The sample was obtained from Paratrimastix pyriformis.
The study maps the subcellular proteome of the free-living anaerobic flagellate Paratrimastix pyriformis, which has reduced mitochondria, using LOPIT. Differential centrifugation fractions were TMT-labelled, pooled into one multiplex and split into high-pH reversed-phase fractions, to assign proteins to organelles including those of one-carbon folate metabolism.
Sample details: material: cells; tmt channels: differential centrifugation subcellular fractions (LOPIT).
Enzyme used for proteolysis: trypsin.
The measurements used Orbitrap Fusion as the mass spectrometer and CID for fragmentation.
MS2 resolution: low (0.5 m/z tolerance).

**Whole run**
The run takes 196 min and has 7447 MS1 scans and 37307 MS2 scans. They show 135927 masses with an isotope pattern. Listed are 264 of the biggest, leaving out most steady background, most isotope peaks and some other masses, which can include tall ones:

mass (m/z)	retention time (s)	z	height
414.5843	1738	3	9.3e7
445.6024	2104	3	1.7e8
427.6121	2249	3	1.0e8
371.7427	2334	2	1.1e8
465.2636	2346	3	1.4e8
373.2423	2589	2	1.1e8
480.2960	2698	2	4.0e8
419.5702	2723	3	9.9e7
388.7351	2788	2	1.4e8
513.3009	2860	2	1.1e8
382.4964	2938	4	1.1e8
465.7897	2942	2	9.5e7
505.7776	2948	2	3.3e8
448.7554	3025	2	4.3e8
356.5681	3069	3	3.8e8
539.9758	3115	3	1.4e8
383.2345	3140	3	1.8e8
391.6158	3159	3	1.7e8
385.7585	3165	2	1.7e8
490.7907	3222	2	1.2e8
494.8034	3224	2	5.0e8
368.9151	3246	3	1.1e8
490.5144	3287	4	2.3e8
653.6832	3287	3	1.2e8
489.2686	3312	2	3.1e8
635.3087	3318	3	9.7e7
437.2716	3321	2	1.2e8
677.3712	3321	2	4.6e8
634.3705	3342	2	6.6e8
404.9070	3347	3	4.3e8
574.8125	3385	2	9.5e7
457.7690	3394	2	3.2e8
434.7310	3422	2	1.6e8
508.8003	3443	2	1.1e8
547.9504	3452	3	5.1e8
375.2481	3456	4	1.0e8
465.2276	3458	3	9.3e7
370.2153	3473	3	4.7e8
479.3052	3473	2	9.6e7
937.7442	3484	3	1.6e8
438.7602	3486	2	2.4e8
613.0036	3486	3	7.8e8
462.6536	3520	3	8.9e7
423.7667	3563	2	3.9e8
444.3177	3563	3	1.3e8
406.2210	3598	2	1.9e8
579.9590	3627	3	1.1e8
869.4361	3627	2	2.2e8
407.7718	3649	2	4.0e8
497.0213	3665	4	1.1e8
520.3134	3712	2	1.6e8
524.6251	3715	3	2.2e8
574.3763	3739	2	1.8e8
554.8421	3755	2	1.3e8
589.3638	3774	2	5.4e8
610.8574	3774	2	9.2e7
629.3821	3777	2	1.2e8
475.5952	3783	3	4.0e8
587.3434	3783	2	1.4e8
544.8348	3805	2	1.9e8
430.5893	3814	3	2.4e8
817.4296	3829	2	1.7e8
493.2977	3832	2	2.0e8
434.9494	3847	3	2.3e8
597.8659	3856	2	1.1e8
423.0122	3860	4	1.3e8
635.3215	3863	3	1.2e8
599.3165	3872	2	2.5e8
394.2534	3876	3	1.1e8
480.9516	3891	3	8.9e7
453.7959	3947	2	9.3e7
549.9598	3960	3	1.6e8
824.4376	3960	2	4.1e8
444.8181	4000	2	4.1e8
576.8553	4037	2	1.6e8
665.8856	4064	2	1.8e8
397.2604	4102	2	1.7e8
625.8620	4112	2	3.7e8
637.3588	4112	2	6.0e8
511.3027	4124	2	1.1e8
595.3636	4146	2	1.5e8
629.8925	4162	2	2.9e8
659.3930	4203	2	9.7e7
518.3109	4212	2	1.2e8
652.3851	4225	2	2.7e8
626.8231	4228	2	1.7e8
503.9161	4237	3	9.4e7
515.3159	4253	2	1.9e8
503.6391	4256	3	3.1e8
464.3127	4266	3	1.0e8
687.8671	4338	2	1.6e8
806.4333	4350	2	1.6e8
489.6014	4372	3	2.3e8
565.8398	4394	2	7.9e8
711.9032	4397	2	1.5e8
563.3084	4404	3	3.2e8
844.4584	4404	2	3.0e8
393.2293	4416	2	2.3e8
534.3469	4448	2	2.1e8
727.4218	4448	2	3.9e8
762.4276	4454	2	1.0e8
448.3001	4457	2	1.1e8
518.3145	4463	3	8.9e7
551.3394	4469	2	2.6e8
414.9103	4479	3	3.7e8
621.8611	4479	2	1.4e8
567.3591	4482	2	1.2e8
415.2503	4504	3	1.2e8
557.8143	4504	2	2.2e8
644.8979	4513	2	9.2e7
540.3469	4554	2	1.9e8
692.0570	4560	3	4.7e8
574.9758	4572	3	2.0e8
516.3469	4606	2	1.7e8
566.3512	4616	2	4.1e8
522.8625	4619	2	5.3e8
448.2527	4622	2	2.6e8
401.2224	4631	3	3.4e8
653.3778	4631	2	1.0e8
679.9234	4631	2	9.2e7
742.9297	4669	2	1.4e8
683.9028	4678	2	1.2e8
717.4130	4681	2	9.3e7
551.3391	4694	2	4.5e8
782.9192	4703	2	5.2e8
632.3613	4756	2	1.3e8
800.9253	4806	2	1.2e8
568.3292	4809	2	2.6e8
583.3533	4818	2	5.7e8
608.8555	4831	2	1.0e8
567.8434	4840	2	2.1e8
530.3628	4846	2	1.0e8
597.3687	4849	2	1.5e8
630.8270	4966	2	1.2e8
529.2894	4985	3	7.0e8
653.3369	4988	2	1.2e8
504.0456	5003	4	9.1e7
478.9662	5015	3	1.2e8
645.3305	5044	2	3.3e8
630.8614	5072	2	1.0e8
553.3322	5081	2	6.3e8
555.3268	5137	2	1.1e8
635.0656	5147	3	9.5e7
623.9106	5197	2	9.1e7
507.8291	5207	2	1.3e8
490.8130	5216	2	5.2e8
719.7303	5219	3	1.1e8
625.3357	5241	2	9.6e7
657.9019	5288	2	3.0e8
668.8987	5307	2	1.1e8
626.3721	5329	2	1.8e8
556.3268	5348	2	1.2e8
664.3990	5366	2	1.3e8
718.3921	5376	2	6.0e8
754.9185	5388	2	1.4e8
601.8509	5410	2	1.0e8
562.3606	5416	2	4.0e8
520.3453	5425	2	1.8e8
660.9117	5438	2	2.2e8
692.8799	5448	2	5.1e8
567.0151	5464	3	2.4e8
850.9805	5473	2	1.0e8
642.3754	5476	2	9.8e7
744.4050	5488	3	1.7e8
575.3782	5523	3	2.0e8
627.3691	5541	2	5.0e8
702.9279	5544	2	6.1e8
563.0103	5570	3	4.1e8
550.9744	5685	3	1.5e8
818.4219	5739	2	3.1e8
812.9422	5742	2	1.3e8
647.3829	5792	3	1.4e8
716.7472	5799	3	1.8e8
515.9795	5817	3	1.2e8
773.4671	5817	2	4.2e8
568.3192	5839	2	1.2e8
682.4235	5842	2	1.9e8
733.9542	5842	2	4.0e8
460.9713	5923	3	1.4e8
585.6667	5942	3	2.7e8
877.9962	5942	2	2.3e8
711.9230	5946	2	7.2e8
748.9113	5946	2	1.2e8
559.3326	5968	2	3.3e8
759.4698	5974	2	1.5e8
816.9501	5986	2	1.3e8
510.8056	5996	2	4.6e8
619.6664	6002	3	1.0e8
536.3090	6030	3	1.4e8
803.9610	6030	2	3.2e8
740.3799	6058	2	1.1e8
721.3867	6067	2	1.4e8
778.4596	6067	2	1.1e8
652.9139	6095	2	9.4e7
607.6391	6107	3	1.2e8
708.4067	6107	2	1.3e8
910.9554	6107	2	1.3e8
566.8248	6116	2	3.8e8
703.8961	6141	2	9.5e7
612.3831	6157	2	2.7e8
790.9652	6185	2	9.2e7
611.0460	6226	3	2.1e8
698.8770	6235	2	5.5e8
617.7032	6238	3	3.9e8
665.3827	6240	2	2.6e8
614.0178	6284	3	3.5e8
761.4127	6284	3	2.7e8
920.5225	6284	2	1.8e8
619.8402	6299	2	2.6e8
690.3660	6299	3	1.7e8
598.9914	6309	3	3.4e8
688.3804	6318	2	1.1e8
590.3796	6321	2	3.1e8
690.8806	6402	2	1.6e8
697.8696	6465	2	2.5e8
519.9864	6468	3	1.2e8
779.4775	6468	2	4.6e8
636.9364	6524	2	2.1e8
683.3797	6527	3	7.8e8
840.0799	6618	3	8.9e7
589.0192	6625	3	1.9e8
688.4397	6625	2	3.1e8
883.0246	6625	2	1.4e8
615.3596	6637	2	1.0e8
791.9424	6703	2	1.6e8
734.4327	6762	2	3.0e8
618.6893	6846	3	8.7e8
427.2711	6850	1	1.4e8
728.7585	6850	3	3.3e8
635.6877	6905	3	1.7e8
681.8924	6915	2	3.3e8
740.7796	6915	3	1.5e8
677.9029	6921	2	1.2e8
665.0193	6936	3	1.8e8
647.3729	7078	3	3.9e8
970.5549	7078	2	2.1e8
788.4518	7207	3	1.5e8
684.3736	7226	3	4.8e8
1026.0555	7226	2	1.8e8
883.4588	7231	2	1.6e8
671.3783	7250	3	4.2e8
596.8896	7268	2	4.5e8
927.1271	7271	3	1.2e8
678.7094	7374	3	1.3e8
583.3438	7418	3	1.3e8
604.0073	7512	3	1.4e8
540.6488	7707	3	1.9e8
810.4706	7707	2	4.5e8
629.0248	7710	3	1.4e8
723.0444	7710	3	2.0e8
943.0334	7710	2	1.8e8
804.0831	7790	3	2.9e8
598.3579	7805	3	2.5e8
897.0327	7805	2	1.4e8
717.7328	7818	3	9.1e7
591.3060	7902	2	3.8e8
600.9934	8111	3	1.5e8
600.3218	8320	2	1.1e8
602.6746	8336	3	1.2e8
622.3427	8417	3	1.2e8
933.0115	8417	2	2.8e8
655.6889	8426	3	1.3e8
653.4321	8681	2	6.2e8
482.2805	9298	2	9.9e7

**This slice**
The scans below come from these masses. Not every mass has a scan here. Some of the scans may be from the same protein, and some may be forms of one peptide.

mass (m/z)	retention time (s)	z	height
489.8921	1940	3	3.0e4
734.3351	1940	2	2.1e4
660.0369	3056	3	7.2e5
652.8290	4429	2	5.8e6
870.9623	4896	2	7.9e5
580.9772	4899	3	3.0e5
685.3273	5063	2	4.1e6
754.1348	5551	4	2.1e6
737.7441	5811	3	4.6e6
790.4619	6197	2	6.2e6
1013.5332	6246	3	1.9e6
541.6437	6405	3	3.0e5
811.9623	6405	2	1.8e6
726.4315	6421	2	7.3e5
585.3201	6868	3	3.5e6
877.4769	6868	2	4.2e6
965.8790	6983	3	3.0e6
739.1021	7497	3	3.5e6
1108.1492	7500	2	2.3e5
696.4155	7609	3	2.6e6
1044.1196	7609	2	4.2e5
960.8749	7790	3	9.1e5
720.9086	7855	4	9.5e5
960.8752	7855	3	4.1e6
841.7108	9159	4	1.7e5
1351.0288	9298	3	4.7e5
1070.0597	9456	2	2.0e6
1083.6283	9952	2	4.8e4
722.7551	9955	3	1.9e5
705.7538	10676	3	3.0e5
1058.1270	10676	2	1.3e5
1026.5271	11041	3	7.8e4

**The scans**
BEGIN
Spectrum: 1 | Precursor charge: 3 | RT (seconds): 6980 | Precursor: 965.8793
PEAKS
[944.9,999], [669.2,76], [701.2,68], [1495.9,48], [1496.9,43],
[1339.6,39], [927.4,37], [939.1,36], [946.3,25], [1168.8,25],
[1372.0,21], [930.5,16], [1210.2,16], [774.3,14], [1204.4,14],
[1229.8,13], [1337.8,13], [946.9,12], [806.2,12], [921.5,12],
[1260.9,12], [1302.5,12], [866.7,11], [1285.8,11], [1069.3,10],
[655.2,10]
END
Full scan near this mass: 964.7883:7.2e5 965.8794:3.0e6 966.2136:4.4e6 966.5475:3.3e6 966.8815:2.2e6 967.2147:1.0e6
Candidate sequences:
1. [+229.1629]-M[+15.9949]LAAQGLIK[+229.1629]PISVNSSQMIYTR	60%
Protein: 40S ribosomal protein S25 (PAPYR_1812, A0ABQ8UUD8), if the peptide is right
Matched peaks: {"b9^2+": 701.2, "y13": 1495.9, "y13 isotope": 1496.9, "y14^2+": 927.4, "y11": 1285.8}

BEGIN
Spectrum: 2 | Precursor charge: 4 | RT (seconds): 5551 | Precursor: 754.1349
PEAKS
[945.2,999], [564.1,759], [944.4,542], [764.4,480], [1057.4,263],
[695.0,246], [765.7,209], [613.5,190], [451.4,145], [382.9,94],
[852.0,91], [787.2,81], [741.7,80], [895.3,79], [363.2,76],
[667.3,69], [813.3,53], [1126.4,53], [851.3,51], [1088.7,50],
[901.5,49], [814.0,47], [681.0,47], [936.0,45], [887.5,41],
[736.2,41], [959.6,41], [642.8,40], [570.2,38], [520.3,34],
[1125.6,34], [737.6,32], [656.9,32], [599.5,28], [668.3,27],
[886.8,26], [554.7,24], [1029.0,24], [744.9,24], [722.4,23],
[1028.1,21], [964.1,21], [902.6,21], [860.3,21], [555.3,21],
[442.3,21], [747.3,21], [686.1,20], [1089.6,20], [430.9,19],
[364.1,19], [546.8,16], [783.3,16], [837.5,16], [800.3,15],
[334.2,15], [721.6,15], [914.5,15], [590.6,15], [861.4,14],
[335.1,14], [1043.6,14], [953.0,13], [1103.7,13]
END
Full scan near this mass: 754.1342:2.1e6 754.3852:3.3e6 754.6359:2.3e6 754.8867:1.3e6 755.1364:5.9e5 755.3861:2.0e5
Candidate sequences:
1. [+229.1629]-TQC[+57.0215]QLVEHYIAEADPQHPPPQAVR	99%
Protein: cysteine desulfurase (PAPYR_904, A0ABQ8UT33)
Matched peaks: {"y10^2+": 564.1, "b14^2+": 944.4, "y7": 764.4, "b16^2+": 1057.4, "b9^2+": 695.0, "b8^2+": 613.5, "y8^2+": 451.4, "y7^2+": 382.9, "b11^2+": 787.2, "y6": 667.3, "y15^2+": 813.3, "y8": 901.5, "b6": 959.6, "y5": 570.2, "y12^2+": 656.9, "y6 isotope": 668.3, "y18^2+": 1028.1, "y8 isotope": 902.6, "b5": 860.3, "b2-NH3": 442.3, "b4": 747.3, "b5 isotope": 861.4}

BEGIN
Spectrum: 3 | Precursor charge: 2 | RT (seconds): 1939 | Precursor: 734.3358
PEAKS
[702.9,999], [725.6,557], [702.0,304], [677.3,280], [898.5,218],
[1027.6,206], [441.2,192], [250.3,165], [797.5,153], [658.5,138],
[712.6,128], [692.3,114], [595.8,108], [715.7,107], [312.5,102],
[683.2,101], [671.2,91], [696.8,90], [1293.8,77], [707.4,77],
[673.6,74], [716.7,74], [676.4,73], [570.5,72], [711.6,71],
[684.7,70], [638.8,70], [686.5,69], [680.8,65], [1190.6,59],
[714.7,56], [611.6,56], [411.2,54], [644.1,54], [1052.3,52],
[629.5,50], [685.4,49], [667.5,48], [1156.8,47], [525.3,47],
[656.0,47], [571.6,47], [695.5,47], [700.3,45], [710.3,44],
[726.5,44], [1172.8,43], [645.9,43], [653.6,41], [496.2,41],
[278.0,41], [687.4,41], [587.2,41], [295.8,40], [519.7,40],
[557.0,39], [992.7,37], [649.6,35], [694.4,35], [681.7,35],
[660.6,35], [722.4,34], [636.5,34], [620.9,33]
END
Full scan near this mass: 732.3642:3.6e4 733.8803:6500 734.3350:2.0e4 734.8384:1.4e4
Candidate sequences:
1. NYYETSNANVHR	99%
Protein: cysteine desulfurase (PAPYR_904, A0ABQ8UT33)
Matched peaks: {"precursor-H2O^2+": 725.6, "y11^2+": 677.3, "y8": 898.5, "y9": 1027.6, "b3": 441.2, "a2": 250.3, "y7": 797.5, "y10^2+": 595.8, "y2": 312.5, "b5": 671.2, "b11": 1293.8, "b4": 570.5, "y10": 1190.6, "y3": 411.2, "y4": 525.3}

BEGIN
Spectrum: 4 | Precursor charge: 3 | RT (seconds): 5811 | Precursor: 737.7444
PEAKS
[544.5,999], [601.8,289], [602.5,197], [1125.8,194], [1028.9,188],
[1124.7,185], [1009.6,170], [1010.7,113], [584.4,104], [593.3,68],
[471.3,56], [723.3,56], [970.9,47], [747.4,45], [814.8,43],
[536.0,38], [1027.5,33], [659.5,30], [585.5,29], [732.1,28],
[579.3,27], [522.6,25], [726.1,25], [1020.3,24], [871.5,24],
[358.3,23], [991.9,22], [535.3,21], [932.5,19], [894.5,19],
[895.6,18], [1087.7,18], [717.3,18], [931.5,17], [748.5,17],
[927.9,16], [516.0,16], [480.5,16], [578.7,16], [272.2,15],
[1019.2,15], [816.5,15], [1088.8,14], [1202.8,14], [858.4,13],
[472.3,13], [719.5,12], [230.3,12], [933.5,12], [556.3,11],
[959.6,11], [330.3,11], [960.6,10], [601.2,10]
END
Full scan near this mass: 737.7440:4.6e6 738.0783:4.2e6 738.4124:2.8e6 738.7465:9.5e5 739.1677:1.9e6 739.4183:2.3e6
Candidate sequences:
1. [+229.1629]-GALIYFDN[+0.9840]GATTQK[+229.1629]PR	99%
Protein: cysteine desulfurase (PAPYR_904, A0ABQ8UT33)
Matched peaks: {"y8^2+": 544.5, "y9^2+": 601.8, "b8": 1124.7, "b7": 1009.6, "b7 isotope": 1010.7, "b4": 584.4, "b3": 471.3, "b5": 747.4, "y10^2+": 659.5, "b4 isotope": 585.5, "precursor-H2O^3+": 732.1, "b2": 358.3, "y8-H2O^2+": 535.3, "b5 isotope": 748.5, "b3 isotope": 472.3}

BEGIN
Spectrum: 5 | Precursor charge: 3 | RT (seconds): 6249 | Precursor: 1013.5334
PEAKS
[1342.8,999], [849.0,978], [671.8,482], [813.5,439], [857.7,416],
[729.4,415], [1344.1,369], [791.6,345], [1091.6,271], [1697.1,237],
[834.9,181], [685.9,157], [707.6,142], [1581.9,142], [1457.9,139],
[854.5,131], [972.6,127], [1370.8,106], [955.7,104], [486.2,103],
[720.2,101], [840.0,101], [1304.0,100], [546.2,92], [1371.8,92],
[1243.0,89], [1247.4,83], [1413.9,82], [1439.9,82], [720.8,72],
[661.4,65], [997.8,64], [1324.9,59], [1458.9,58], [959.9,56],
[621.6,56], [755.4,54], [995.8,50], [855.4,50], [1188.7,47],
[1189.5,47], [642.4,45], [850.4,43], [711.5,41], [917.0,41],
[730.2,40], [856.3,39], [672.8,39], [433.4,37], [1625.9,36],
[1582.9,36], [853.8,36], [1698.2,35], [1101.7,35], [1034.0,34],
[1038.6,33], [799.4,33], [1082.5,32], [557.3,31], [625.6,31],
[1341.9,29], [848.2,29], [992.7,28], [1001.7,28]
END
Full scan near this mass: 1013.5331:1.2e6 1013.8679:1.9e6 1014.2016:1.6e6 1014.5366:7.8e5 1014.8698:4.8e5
Candidate sequences:
1. [+229.1629]-FHQLVTTGEQSPAAPGSEDPVDLGK[+229.1629]	99%
Protein: cysteine desulfurase (PAPYR_904, A0ABQ8UT33)
Matched peaks: {"y11": 1342.8, "b14^2+": 849.0, "y11^2+": 671.8, "b13^2+": 813.5, "y6": 857.7, "b11^2+": 729.4, "y14^2+": 791.6, "b19^2+": 1091.6, "b14": 1697.1, "y15^2+": 834.9, "b10^2+": 685.9, "y12^2+": 707.6, "y14": 1581.9, "b11": 1457.9, "b5": 854.5, "y7": 972.6, "b10": 1370.8, "b6": 955.7, "b14-H2O^2+": 840.0, "b23^2+": 1304.0, "y3": 546.2, "b10 isotope": 1371.8, "b9": 1243.0, "b22^2+": 1247.4, "y12": 1413.9, "b11-H2O": 1439.9, "y4": 661.4, "y11-H2O": 1324.9, "b11 isotope": 1458.9, "b4": 755.4, "b5 isotope": 855.4, "y9": 1188.7, "b3": 642.4, "y2": 433.4, "b13": 1625.9, "y14 isotope": 1582.9, "b14 isotope": 1698.2, "y8": 1101.7, "b7-H2O": 1038.6}

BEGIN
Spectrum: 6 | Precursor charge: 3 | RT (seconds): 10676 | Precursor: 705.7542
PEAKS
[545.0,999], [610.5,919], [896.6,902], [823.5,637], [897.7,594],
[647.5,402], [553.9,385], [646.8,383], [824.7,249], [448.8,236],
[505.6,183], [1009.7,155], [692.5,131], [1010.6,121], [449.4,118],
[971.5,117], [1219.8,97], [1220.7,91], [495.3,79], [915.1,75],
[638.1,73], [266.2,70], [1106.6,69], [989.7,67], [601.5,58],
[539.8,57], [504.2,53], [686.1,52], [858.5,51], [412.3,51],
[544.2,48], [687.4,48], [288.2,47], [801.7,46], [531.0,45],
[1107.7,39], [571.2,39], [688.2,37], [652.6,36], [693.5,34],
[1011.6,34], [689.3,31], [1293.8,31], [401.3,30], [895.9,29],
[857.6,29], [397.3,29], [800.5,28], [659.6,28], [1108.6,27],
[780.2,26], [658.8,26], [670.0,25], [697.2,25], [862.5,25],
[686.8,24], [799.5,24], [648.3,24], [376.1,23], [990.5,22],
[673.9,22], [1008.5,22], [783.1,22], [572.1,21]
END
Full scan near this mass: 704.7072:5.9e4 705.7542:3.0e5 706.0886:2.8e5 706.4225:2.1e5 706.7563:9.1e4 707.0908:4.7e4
Candidate sequences:
1. [+229.1629]-YVSLMPSVLPLDGLLIR	99%
Protein: Uncharacterized protein (PAPYR_5497, A0ABQ8ULB7)
Matched peaks: {"b8-H2O^2+": 545.0, "b9^2+": 610.5, "y8": 896.6, "b5": 823.5, "y8 isotope": 897.7, "b8^2+": 553.9, "y12^2+": 646.8, "b5 isotope": 824.7, "y8^2+": 448.8, "y9^2+": 505.6, "y9": 1009.7, "b4": 692.5, "y9 isotope": 1010.6, "b16^2+": 971.5, "b9": 1219.8, "b9 isotope": 1220.7, "b8": 1106.6, "y2": 288.2, "b8 isotope": 1107.7, "b4 isotope": 693.5, "y3": 401.3, "y7": 799.5}

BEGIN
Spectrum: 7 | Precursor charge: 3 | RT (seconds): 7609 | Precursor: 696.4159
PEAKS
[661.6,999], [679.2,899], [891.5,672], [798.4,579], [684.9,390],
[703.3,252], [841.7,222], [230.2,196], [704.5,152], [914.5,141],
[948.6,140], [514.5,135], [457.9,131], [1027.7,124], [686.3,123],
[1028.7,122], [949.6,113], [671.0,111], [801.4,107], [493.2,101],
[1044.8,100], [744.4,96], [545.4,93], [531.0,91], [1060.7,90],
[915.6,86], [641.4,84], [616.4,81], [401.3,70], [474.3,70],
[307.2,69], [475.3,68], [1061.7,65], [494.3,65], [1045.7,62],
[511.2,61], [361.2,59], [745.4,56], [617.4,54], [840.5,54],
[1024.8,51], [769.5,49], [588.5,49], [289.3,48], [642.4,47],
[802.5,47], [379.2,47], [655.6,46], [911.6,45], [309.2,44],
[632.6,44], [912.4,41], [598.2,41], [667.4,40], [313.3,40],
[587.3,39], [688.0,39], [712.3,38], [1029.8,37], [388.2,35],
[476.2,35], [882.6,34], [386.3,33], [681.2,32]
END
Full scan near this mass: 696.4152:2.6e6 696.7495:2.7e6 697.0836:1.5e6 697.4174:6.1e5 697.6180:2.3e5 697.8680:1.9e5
Candidate sequences:
1. [+229.1629]-MLAAQGLIK[+229.1629]PISVNSS	99%
Protein: 40S ribosomal protein S25 (PAPYR_1812, A0ABQ8UUD8)
Matched peaks: {"b13^2+": 891.5, "b11^2+": 798.4, "y7": 703.3, "b12^2+": 841.7, "y7 isotope": 704.5, "b7": 914.5, "b8^2+": 514.5, "b7^2+": 457.9, "b8": 1027.7, "y7-NH3": 686.3, "b6": 801.4, "y5": 493.2, "b5": 744.4, "b3": 545.4, "y8^2+": 531.0, "y8": 1060.7, "b7 isotope": 915.6, "b4": 616.4, "b2": 474.3, "y3": 307.2, "y8 isotope": 1061.7, "b1": 361.2, "b5 isotope": 745.4, "b6 isotope": 802.5, "y9^2+": 587.3, "y4-H2O": 388.2}

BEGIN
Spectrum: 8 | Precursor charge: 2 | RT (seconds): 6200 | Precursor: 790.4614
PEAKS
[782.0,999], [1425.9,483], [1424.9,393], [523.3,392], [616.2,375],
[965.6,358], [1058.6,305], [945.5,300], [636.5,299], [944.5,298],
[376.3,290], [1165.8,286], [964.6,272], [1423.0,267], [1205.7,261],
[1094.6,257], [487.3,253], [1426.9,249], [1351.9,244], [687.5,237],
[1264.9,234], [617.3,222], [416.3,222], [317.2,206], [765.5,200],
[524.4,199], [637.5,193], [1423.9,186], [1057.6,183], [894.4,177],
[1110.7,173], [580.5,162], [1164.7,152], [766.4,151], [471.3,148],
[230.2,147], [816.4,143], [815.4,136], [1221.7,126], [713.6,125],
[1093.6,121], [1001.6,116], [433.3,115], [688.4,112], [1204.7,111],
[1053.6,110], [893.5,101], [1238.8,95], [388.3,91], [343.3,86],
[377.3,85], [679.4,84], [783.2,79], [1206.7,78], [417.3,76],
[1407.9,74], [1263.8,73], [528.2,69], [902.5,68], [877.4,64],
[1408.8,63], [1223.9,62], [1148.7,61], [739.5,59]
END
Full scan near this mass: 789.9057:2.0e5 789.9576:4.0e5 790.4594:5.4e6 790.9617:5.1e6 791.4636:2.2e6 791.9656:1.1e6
Candidate sequences:
1. [+229.1629]-SVAEAQELFK[+229.1629]	99%
Protein: cysteine desulfurase (PAPYR_904, A0ABQ8UT33)
Matched peaks: {"y2": 523.3, "b4": 616.2, "y3": 636.5, "b7": 944.5, "y1": 376.3, "y6": 964.6, "b3": 487.3, "b5": 687.5, "b2": 416.3, "b1": 317.2, "y4": 765.5, "b8": 1057.6, "y8": 1164.7, "b6": 815.4, "y7": 1093.6, "b5 isotope": 688.4, "b9": 1204.7, "y5": 893.5, "a2": 388.3, "y1 isotope": 377.3, "b2 isotope": 417.3, "y9": 1263.8}

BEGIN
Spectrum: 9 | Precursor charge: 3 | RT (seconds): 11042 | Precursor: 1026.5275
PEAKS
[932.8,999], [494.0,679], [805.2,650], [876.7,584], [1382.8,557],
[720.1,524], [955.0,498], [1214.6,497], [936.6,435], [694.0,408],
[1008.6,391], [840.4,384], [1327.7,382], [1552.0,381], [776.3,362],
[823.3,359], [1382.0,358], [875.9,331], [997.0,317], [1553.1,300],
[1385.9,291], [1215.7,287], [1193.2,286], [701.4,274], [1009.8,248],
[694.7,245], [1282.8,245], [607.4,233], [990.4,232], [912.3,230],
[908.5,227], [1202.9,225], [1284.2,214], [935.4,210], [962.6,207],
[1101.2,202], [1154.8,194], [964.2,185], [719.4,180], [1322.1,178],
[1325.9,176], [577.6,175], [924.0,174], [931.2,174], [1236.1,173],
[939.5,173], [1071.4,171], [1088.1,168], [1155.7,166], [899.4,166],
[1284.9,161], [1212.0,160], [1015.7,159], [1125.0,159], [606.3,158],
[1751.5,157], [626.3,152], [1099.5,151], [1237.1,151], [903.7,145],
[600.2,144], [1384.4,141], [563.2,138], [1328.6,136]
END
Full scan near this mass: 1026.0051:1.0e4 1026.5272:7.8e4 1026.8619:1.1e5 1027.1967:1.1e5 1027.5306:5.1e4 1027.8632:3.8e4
Candidate sequences:
1. [+229.1629]-LEAGTPNIEGAVGLGAAIDYIESLGM[+15.9949]DR	99%
Protein: cysteine desulfurase (PAPYR_904, A0ABQ8UT33)
Matched peaks: {"b18^2+": 932.8, "y4": 494.0, "b15^2+": 805.2, "b13^2+": 720.1, "y10": 1214.6, "y8": 936.6, "b16^2+": 840.4, "y11": 1327.7, "b14": 1552.0, "b14^2+": 776.3, "y7": 823.3, "b12": 1382.0, "b17^2+": 875.9, "b14 isotope": 1553.1, "b26-H2O^2+": 1385.9, "y10 isotope": 1215.7, "b5": 701.4, "b11": 1282.8, "y5": 607.4, "b19^2+": 990.4, "y19^2+": 962.6, "b9": 1154.8, "b23^2+": 1236.1, "b20^2+": 1071.4, "b9 isotope": 1155.7, "y9": 1099.5, "y11 isotope": 1328.6}

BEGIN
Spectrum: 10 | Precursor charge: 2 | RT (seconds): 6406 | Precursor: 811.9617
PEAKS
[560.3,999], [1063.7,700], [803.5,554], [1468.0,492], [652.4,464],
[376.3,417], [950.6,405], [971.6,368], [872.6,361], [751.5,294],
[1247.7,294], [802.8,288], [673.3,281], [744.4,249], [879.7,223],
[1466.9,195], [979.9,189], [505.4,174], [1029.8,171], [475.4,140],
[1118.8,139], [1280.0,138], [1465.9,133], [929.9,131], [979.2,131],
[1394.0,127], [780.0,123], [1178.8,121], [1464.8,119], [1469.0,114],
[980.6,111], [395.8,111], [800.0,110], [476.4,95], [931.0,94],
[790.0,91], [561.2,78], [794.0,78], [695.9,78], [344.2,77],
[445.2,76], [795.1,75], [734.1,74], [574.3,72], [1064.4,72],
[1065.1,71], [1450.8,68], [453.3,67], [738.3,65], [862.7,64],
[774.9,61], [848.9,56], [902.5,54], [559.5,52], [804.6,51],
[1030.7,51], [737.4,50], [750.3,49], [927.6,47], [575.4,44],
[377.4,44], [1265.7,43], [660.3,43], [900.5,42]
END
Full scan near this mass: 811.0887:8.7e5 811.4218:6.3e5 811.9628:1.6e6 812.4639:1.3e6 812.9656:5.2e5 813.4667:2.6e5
Candidate sequences:
1. [+229.1629]-NTDIAQVFEK[+229.1629]	99%
Protein: cysteine desulfurase (PAPYR_904, A0ABQ8UT33)
Matched peaks: {"b3": 560.3, "y7": 1063.7, "y3": 652.4, "y1": 376.3, "y6": 950.6, "b7": 971.6, "b6": 872.6, "y4": 751.5, "b9": 1247.7, "precursor-H2O^2+": 802.8, "b4": 673.3, "b5": 744.4, "y5": 879.7, "y2": 505.4, "y8": 1178.8, "b3 isotope": 561.2, "b1": 344.2, "b2": 445.2, "y5-NH3": 862.7, "y1 isotope": 377.4}

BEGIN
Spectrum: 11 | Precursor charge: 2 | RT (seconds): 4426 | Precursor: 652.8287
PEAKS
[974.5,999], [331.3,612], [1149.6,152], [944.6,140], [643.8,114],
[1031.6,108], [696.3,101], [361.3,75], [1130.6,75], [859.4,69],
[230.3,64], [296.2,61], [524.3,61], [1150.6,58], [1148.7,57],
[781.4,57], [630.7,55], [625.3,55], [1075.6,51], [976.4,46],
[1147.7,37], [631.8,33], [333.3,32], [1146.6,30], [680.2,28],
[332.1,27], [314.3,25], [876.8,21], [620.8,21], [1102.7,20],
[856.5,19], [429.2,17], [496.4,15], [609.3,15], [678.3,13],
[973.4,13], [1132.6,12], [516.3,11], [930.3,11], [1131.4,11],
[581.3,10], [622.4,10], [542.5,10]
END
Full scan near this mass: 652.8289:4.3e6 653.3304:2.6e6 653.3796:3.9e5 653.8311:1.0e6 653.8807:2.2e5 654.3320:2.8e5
Candidate sequences:
1. [+229.1629]-MYTAYDGVR	99%
Protein: dihydropyrimidinase (PAPYR_8362, A0ABQ8UDF3)
Matched peaks: {"b6": 974.5, "y3": 331.3, "y8": 944.6, "precursor-H2O^2+": 643.8, "b7": 1031.6, "b4": 696.3, "b1": 361.3, "b8": 1130.6, "b5": 859.4, "y5-H2O^2+": 296.2, "b2": 524.3, "y7": 781.4, "b3": 625.3, "a1": 333.3, "y6": 680.2, "y3-NH3": 314.3}

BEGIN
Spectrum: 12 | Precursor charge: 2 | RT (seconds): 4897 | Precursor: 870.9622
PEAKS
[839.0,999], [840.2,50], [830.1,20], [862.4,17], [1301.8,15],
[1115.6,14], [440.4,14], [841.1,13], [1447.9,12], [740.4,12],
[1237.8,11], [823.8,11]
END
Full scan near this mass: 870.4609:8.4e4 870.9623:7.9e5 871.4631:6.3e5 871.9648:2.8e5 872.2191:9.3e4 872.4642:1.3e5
Candidate sequences:
1. [+229.1629]-PISVNSSQM[+15.9949]IYTR	90%
Protein: 40S ribosomal protein S25 (PAPYR_1812, A0ABQ8UUD8)
Matched peaks: {"b2": 440.4, "b11-H2O": 1447.9, "b5": 740.4}

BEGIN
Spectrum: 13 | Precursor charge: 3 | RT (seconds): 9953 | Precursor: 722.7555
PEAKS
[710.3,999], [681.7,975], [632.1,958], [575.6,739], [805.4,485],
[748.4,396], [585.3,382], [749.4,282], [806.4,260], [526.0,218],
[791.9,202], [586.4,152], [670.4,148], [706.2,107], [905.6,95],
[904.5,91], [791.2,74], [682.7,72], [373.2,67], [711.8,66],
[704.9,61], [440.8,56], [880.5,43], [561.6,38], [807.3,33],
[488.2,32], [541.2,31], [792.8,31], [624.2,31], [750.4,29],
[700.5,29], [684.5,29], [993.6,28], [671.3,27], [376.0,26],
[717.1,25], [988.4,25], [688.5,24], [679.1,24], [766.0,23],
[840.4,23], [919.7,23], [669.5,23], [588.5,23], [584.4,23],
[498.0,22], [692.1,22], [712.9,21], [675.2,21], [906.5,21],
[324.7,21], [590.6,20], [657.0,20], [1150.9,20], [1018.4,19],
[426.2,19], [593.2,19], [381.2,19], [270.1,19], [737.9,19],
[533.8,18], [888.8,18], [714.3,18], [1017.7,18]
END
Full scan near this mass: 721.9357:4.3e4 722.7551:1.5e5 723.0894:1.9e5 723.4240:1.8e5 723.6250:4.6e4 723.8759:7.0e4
Candidate sequences:
1. [+229.1629]-ANAAIPLLGVLVGYPDPTR	99%
Protein: Tubulin-folding cofactor D C-terminal domain-containing protein (PAPYR_6256, A0ABQ8UKX3)
Matched peaks: {"b13^2+": 710.3, "b12^2+": 681.7, "b11^2+": 632.1, "b10^2+": 575.6, "y7": 805.4, "y6": 748.4, "y5": 585.3, "y7 isotope": 806.4, "b9^2+": 526.0, "b14^2+": 791.9, "y5 isotope": 586.4, "b5": 670.4, "y8": 904.5, "y3": 373.2, "b7": 880.5, "y4": 488.2, "y13^2+": 700.5, "b8": 993.6, "b5 isotope": 671.3}

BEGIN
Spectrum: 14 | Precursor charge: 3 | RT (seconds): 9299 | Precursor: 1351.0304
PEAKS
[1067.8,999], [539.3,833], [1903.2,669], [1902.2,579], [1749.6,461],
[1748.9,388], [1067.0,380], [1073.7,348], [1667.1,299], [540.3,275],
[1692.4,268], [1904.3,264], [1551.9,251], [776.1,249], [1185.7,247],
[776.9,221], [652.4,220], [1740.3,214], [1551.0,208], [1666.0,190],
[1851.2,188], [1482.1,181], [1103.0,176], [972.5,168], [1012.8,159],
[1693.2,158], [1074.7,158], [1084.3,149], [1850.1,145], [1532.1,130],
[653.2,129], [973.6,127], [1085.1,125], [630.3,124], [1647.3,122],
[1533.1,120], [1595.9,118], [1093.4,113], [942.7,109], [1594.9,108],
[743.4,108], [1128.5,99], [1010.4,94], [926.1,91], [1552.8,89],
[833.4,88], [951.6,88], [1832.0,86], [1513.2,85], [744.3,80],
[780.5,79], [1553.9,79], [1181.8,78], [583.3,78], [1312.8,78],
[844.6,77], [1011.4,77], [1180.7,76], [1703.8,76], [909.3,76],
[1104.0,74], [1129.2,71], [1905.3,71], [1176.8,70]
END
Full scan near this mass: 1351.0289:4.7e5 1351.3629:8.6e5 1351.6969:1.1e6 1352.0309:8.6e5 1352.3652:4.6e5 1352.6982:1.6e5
Candidate sequences: no reliable match

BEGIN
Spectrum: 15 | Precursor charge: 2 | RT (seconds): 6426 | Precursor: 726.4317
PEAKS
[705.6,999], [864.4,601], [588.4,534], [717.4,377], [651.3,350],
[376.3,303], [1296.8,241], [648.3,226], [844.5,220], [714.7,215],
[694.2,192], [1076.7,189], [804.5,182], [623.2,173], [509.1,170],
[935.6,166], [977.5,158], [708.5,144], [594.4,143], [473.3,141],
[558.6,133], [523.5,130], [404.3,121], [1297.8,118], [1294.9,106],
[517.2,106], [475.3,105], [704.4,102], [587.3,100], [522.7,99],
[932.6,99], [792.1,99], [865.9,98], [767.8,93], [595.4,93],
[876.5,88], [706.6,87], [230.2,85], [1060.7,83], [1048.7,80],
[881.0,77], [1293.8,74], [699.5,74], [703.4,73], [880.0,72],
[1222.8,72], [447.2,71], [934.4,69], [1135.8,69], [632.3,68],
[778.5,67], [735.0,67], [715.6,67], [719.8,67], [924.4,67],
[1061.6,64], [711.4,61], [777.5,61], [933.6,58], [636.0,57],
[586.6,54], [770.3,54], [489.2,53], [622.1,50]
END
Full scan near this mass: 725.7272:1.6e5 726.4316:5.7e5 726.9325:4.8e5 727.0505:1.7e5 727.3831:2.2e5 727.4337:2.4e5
Candidate sequences:
1. [+229.1629]-SSLMTDLVK[+229.1629]	99%
Protein: cysteine desulfurase (PAPYR_904, A0ABQ8UT33)
Matched peaks: {"b6": 864.4, "y3": 588.4, "precursor-H2O^2+": 717.4, "y1": 376.3, "b4": 648.3, "b8": 1076.7, "y5": 804.5, "y6": 935.6, "b7": 977.5, "b2": 404.3, "b3": 517.2, "y2": 475.3, "y7": 1048.7, "y4": 703.4, "y8": 1135.8}

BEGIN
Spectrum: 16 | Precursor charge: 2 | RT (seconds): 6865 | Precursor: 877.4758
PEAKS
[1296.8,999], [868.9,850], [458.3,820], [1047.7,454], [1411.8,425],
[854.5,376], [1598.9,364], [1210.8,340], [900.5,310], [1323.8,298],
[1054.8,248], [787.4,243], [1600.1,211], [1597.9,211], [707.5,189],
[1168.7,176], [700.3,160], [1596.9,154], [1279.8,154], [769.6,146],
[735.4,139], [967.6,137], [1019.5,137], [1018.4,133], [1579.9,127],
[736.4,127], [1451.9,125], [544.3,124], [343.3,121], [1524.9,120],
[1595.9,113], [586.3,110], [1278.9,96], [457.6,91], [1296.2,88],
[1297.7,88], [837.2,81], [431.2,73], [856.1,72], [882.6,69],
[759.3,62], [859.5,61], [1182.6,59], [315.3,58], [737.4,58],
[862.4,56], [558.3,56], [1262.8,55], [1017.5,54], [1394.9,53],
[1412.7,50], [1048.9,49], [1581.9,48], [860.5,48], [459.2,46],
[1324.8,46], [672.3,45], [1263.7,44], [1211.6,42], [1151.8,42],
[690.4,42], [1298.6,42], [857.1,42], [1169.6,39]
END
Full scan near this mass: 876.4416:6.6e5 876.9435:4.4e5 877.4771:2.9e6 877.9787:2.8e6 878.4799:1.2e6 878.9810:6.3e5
Candidate sequences:
1. [+229.1629]-LDQNSIFYLQQR	99%
Protein: cysteine desulfurase (PAPYR_904, A0ABQ8UT33)
Matched peaks: {"y10": 1296.8, "precursor-H2O^2+": 868.9, "b2": 458.3, "b7": 1047.7, "y11": 1411.8, "y6": 854.5, "b8": 1210.8, "b6": 900.5, "b9": 1323.8, "y8": 1054.8, "b5": 787.4, "y5": 707.5, "y9": 1168.7, "b4": 700.3, "y10-NH3": 1279.8, "b5-H2O": 769.6, "y7": 967.6, "b11": 1579.9, "b10": 1451.9, "y4": 544.3, "b1": 343.3, "b3": 586.3, "y10 isotope": 1297.7, "y3": 431.2, "b6-H2O": 882.6, "a8": 1182.6, "a1": 315.3, "y11 isotope": 1412.7, "b2 isotope": 459.2, "b9 isotope": 1324.8, "a4": 672.3, "b8 isotope": 1211.6, "y9-NH3": 1151.8, "y5-NH3": 690.4, "y9 isotope": 1169.6}

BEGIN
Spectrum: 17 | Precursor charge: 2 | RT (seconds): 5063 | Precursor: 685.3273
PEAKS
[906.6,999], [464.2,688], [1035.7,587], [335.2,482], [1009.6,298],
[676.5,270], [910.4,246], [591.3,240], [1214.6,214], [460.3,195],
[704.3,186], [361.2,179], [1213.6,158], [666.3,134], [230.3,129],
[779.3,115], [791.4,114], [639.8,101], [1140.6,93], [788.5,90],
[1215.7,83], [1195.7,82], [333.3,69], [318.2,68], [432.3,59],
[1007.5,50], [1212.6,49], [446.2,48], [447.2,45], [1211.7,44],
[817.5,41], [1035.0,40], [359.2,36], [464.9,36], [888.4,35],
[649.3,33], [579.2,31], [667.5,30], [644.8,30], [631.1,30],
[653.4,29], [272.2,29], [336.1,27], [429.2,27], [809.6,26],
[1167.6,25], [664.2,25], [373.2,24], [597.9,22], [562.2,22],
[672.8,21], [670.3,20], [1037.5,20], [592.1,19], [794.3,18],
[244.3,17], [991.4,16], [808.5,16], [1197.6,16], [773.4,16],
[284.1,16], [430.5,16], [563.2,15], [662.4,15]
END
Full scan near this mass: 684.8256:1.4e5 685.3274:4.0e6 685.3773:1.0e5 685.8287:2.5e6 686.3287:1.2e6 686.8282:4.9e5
Candidate sequences:
1. [+229.1629]-MVMLSDEC[+57.0215]R	99%
Protein: cysteine desulfurase (PAPYR_904, A0ABQ8UT33)
Matched peaks: {"b6": 906.6, "y3": 464.2, "b7": 1035.7, "y2": 335.2, "y8": 1009.6, "precursor-H2O^2+": 676.5, "y7": 910.4, "b3": 591.3, "b2": 460.3, "b4": 704.3, "b1": 361.2, "y5": 666.3, "y6": 779.3, "b5": 791.4, "b8": 1195.7, "a1": 333.3, "y2-NH3": 318.2, "a2": 432.3, "a7": 1007.5, "y3-H2O": 446.2, "b6-H2O": 888.4, "y5-NH3": 649.3, "y4": 579.2, "a8": 1167.6, "y4-NH3": 562.2, "b3 isotope": 592.1, "b5-H2O": 773.4}

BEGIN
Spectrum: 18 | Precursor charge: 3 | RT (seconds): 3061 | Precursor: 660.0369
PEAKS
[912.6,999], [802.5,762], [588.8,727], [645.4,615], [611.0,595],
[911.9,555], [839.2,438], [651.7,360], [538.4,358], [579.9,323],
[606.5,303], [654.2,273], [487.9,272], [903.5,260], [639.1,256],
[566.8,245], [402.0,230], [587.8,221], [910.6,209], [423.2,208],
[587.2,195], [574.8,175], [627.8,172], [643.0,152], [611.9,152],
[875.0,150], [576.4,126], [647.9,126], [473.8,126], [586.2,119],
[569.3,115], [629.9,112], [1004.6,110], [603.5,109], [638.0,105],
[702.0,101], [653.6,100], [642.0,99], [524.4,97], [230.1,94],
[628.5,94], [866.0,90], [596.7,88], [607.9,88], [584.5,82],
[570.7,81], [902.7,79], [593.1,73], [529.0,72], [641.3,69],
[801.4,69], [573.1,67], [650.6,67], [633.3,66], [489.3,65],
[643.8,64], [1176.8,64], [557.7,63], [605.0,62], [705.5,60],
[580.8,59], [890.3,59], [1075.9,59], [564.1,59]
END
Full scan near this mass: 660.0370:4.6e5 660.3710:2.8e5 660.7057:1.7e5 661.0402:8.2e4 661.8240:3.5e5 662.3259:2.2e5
Candidate sequences:
1. [+229.1629]-K[+229.1629]EEETTPEK[+229.1629]AQ[+0.9840]	98%
Protein: 40S ribosomal protein S25 (PAPYR_1812, A0ABQ8UUD8)
Matched peaks: {"y5": 802.5, "b6^2+": 588.8, "b5^2+": 538.4, "b6-H2O^2+": 579.9, "precursor-H2O^3+": 654.2, "b4^2+": 487.9, "y6": 903.5, "y5^2+": 402.0, "b3^2+": 423.2, "y3": 576.4, "y7": 1004.6, "b8^2+": 702.0, "b7-H2O^2+": 628.5, "b6": 1176.8, "y4": 705.5, "b5": 1075.9}

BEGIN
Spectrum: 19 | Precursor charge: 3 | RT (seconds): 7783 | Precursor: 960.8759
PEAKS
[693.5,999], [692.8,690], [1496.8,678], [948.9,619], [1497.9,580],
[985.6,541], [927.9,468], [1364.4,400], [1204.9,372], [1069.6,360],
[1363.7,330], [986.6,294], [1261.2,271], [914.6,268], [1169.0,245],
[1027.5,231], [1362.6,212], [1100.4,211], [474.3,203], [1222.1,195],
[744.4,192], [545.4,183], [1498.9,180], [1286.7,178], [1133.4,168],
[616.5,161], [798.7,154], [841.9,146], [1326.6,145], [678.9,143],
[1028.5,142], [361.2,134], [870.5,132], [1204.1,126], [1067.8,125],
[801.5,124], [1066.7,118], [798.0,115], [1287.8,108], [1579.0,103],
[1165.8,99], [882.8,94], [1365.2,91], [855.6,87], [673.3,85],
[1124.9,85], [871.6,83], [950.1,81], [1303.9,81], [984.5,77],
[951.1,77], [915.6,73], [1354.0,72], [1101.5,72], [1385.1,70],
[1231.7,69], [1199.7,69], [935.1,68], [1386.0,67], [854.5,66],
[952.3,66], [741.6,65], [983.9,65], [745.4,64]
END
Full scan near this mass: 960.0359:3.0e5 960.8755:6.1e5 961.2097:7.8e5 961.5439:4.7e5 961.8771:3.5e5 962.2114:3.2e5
Relative to scan 7, the neutral mass is about 793.38 Da heavier. Recurring here: scan 7's b3, b4, b5, b6, b7, b8, b11^2+ and b12^2+. Shifted by that mass, divided by the ion's charge: scan 7's y3 to 1100.4 (y9 here), y5 to 1286.7 (y11 here), y7 to 1496.8 (y13 here), y8^2+ to 927.9 (y14^2+ here), y9^2+ to 984.5 (y15^2+ here).
Candidate sequences:
1. [+229.1629]-MLAAQGLIK[+229.1629]PISVN[+0.9840]SSQMIYTR	90%
2. [+229.1629]-MLAAQGLIK[+229.1629]PISVNSSQ[+0.9840]MIYTR	5%
Protein: 40S ribosomal protein S25 (PAPYR_1812, A0ABQ8UUD8)
Matched peaks (first sequence): {"b9^2+": 692.8, "y13": 1496.8, "b14^2+": 948.9, "y13 isotope": 1497.9, "y8": 985.6, "y14^2+": 927.9, "y17^2+": 1069.6, "y8 isotope": 986.6, "y21^2+": 1261.2, "b7": 914.6, "y19^2+": 1169.0, "b8": 1027.5, "y9": 1100.4, "b2": 474.3, "b19^2+": 1222.1, "b5": 744.4, "b3": 545.4, "y11": 1286.7, "y18^2+": 1133.4, "b4": 616.5, "b12^2+": 841.9, "b8 isotope": 1028.5, "b1": 361.2, "y20^2+": 1204.1, "b6": 801.5, "b11^2+": 798.0, "y11 isotope": 1287.8, "y15^2+": 984.5, "b7 isotope": 915.6, "b21^2+": 1354.0, "y9 isotope": 1101.5, "b9": 1385.1, "y10": 1199.7, "b9 isotope": 1386.0, "b10^2+": 741.6, "b5 isotope": 745.4}

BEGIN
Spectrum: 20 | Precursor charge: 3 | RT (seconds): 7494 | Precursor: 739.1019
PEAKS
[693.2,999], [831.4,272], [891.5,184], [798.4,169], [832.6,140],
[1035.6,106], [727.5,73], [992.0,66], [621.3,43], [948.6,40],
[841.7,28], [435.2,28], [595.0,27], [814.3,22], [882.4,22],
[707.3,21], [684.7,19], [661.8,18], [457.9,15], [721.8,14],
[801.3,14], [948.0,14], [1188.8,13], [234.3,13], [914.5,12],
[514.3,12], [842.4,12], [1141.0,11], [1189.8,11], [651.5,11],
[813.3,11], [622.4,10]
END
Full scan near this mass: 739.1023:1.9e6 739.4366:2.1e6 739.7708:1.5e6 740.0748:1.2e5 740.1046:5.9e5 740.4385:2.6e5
Compared with scan 7, this peptide measures about 128.06 Da heavier. The peaks in common include scan 7's b11^2+, b12^2+ and b13^2+. Moved by the same mass, divided by the ion's charge: scan 7's y3 to 435.2 (y4 here), y5 to 621.3 (y6 here), y7 to 831.4 (y8 here), y8 to 1188.8 (y9 here), y8^2+ to 595.0 (y9^2+ here).
Candidate sequences:
1. [+229.1629]-MLAAQGLIK[+229.1629]PISVNSSQ	99%
Protein: 40S ribosomal protein S25 (PAPYR_1812, A0ABQ8UUD8)
Matched peaks: {"b9^2+": 693.2, "y8": 831.4, "b13^2+": 891.5, "b11^2+": 798.4, "y8 isotope": 832.6, "b16^2+": 1035.6, "b15^2+": 992.0, "y6": 621.3, "b12^2+": 841.7, "y4": 435.2, "y9^2+": 595.0, "y8-NH3": 814.3, "y9": 1188.8, "y9 isotope": 1189.8, "y6 isotope": 622.4}

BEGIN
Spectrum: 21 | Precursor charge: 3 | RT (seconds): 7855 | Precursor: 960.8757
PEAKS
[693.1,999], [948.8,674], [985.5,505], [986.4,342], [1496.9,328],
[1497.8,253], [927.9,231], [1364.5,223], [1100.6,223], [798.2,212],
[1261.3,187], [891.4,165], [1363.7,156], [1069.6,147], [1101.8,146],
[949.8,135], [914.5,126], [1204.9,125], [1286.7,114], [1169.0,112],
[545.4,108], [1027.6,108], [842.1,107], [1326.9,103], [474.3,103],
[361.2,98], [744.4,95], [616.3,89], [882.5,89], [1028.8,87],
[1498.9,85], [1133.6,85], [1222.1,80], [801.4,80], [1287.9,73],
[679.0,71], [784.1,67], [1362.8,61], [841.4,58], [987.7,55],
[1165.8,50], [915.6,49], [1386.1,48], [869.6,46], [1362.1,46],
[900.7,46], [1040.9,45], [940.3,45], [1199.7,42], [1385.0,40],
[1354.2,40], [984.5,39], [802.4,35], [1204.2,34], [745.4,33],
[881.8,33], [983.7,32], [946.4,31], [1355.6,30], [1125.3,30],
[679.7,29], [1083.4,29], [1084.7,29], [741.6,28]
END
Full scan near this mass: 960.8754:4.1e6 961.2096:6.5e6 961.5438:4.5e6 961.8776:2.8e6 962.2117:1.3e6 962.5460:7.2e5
The same precursor as scan 19. The peaks in common include that scan's y10, y11, y13, y14^2+, y17^2+, y18^2+, y19^2+ and y20^2+.
Candidate sequences:
1. [+229.1629]-MLAAQGLIK[+229.1629]PISVN[+0.9840]SSQMIYTR	85%
2. [+229.1629]-MLAAQGLIK[+229.1629]PISVNSSQ[+0.9840]MIYTR	10%
Protein: 40S ribosomal protein S25 (PAPYR_1812, A0ABQ8UUD8)
Matched peaks (first sequence): {"b9^2+": 693.1, "b14^2+": 948.8, "y8": 985.5, "y8 isotope": 986.4, "y13": 1496.9, "y13 isotope": 1497.8, "y14^2+": 927.9, "y9": 1100.6, "b11^2+": 798.2, "b13^2+": 891.4, "y17^2+": 1069.6, "b7": 914.5, "y11": 1286.7, "y19^2+": 1169.0, "b3": 545.4, "b8": 1027.6, "b2": 474.3, "b1": 361.2, "b5": 744.4, "b4": 616.3, "y18^2+": 1133.6, "b19^2+": 1222.1, "b6": 801.4, "y11 isotope": 1287.9, "b7 isotope": 915.6, "y16^2+": 1040.9, "y10": 1199.7, "b9": 1385.0, "b6 isotope": 802.4, "y20^2+": 1204.2, "b5 isotope": 745.4, "y9-NH3": 1083.4, "b10^2+": 741.6}

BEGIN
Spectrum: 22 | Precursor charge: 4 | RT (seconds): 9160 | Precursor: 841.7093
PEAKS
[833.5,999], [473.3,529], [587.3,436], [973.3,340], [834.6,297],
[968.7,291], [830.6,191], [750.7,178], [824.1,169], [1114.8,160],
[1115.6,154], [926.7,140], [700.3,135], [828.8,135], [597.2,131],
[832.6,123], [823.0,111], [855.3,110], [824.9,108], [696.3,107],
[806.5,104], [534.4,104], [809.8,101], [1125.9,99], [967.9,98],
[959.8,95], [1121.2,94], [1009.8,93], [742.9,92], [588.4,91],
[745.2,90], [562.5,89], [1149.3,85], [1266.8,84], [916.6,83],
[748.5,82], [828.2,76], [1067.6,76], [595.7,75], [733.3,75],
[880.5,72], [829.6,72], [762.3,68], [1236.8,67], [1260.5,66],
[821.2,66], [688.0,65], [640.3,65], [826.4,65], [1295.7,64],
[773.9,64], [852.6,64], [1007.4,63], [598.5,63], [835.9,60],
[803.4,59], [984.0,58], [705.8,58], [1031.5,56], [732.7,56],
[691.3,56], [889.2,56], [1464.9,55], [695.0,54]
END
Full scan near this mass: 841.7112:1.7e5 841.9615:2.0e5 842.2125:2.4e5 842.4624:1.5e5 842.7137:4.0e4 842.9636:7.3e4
Candidate sequences:
1. [+229.1629]-LSANFAPPSPAM[+15.9949]PEPLFNLGPAAQLNPK[+229.1629]	90%
Protein: cysteine desulfurase (PAPYR_904, A0ABQ8UT33)
Matched peaks: {"b6": 833.5, "y2": 473.3, "y3": 587.3, "b6 isotope": 834.6, "b9": 1114.8, "y4": 700.3, "b14^2+ or y5": 828.8, "y14^2+": 855.3, "y13^2+": 806.5, "y8^2+": 534.4, "y19^2+": 1125.9, "y16^2+": 967.9, "y3 isotope": 588.4, "b20^2+": 1149.3, "y8": 1067.6, "b5": 762.3}

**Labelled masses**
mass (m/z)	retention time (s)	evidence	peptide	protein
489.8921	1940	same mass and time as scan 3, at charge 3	NYYETSNANVHR	cysteine desulfurase (A0ABQ8UT33)
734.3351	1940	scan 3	NYYETSNANVHR	cysteine desulfurase (A0ABQ8UT33)
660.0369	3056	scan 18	[+229.1629]-K[+229.1629]EEETTPEK[+229.1629]AQ[+0.9840]	40S ribosomal protein S25 (A0ABQ8UUD8)
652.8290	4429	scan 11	[+229.1629]-MYTAYDGVR	dihydropyrimidinase (A0ABQ8UDF3)
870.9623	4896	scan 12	[+229.1629]-PISVNSSQM[+15.9949]IYTR	40S ribosomal protein S25 (A0ABQ8UUD8)
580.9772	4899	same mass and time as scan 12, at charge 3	[+229.1629]-PISVNSSQM[+15.9949]IYTR	40S ribosomal protein S25 (A0ABQ8UUD8)
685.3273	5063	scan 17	[+229.1629]-MVMLSDEC[+57.0215]R	cysteine desulfurase (A0ABQ8UT33)
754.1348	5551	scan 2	[+229.1629]-TQC[+57.0215]QLVEHYIAEADPQHPPPQAVR	cysteine desulfurase (A0ABQ8UT33)
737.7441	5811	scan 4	[+229.1629]-GALIYFDN[+0.9840]GATTQK[+229.1629]PR	cysteine desulfurase (A0ABQ8UT33)
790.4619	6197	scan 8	[+229.1629]-SVAEAQELFK[+229.1629]	cysteine desulfurase (A0ABQ8UT33)
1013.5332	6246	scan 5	[+229.1629]-FHQLVTTGEQSPAAPGSEDPVDLGK[+229.1629]	cysteine desulfurase (A0ABQ8UT33)
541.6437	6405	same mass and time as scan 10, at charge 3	[+229.1629]-NTDIAQVFEK[+229.1629]	cysteine desulfurase (A0ABQ8UT33)
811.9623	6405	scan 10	[+229.1629]-NTDIAQVFEK[+229.1629]	cysteine desulfurase (A0ABQ8UT33)
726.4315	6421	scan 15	[+229.1629]-SSLMTDLVK[+229.1629]	cysteine desulfurase (A0ABQ8UT33)
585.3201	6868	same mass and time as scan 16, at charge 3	[+229.1629]-LDQNSIFYLQQR	cysteine desulfurase (A0ABQ8UT33)
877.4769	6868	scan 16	[+229.1629]-LDQNSIFYLQQR	cysteine desulfurase (A0ABQ8UT33)
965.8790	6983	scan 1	[+229.1629]-M[+15.9949]LAAQGLIK[+229.1629]PISVNSSQMIYTR (uncertain)	40S ribosomal protein S25 (A0ABQ8UUD8), if the peptide is right
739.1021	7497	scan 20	[+229.1629]-MLAAQGLIK[+229.1629]PISVNSSQ	40S ribosomal protein S25 (A0ABQ8UUD8)
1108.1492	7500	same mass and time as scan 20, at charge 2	[+229.1629]-MLAAQGLIK[+229.1629]PISVNSSQ	40S ribosomal protein S25 (A0ABQ8UUD8)
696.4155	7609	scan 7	[+229.1629]-MLAAQGLIK[+229.1629]PISVNSS	40S ribosomal protein S25 (A0ABQ8UUD8)
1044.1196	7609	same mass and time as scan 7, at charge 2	[+229.1629]-MLAAQGLIK[+229.1629]PISVNSS	40S ribosomal protein S25 (A0ABQ8UUD8)
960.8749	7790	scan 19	[+229.1629]-MLAAQGLIK[+229.1629]PISVN[+0.9840]SSQMIYTR (site uncertain)	40S ribosomal protein S25 (A0ABQ8UUD8)
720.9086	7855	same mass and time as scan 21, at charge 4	[+229.1629]-MLAAQGLIK[+229.1629]PISVN[+0.9840]SSQMIYTR (site uncertain)	40S ribosomal protein S25 (A0ABQ8UUD8)
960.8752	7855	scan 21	[+229.1629]-MLAAQGLIK[+229.1629]PISVN[+0.9840]SSQMIYTR (site uncertain)	40S ribosomal protein S25 (A0ABQ8UUD8)
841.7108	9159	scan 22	[+229.1629]-LSANFAPPSPAM[+15.9949]PEPLFNLGPAAQLNPK[+229.1629]	cysteine desulfurase (A0ABQ8UT33)
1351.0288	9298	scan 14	unlabelled	-
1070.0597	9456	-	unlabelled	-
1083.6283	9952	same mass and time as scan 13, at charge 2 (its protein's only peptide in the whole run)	[+229.1629]-ANAAIPLLGVLVGYPDPTR	Tubulin-folding cofactor D C-terminal domain-containing protein (A0ABQ8UKX3) (rests on one peptide)
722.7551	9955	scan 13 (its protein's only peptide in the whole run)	[+229.1629]-ANAAIPLLGVLVGYPDPTR	Tubulin-folding cofactor D C-terminal domain-containing protein (A0ABQ8UKX3) (rests on one peptide)
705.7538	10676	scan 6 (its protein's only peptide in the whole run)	[+229.1629]-YVSLMPSVLPLDGLLIR	Uncharacterized protein (A0ABQ8ULB7) (rests on one peptide)
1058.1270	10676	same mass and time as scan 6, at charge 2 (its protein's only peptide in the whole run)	[+229.1629]-YVSLMPSVLPLDGLLIR	Uncharacterized protein (A0ABQ8ULB7) (rests on one peptide)
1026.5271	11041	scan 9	[+229.1629]-LEAGTPNIEGAVGLGAAIDYIESLGM[+15.9949]DR	cysteine desulfurase (A0ABQ8UT33)

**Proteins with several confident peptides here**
- Scans 2, 3, 4, 5, 8, 9, 10, 15, 16, 17 and 22: 11 peptides of cysteine desulfurase (PAPYR_904, A0ABQ8UT33). These scans cover residues 54-63, 225-248, 412-420, 497-508, 558-585, 616-631, 639-650, 869-896, 1064-1072, 1075-1084 and 1086-1110 of its 1246 residues.
- Scans 7, 12, 18, 19, 20 and 21: 5 peptides of 40S ribosomal protein S25 (PAPYR_1812, A0ABQ8UUD8). These scans cover residues 77-98 and 102-112 of its 112 residues. Scan 1 may belong here too.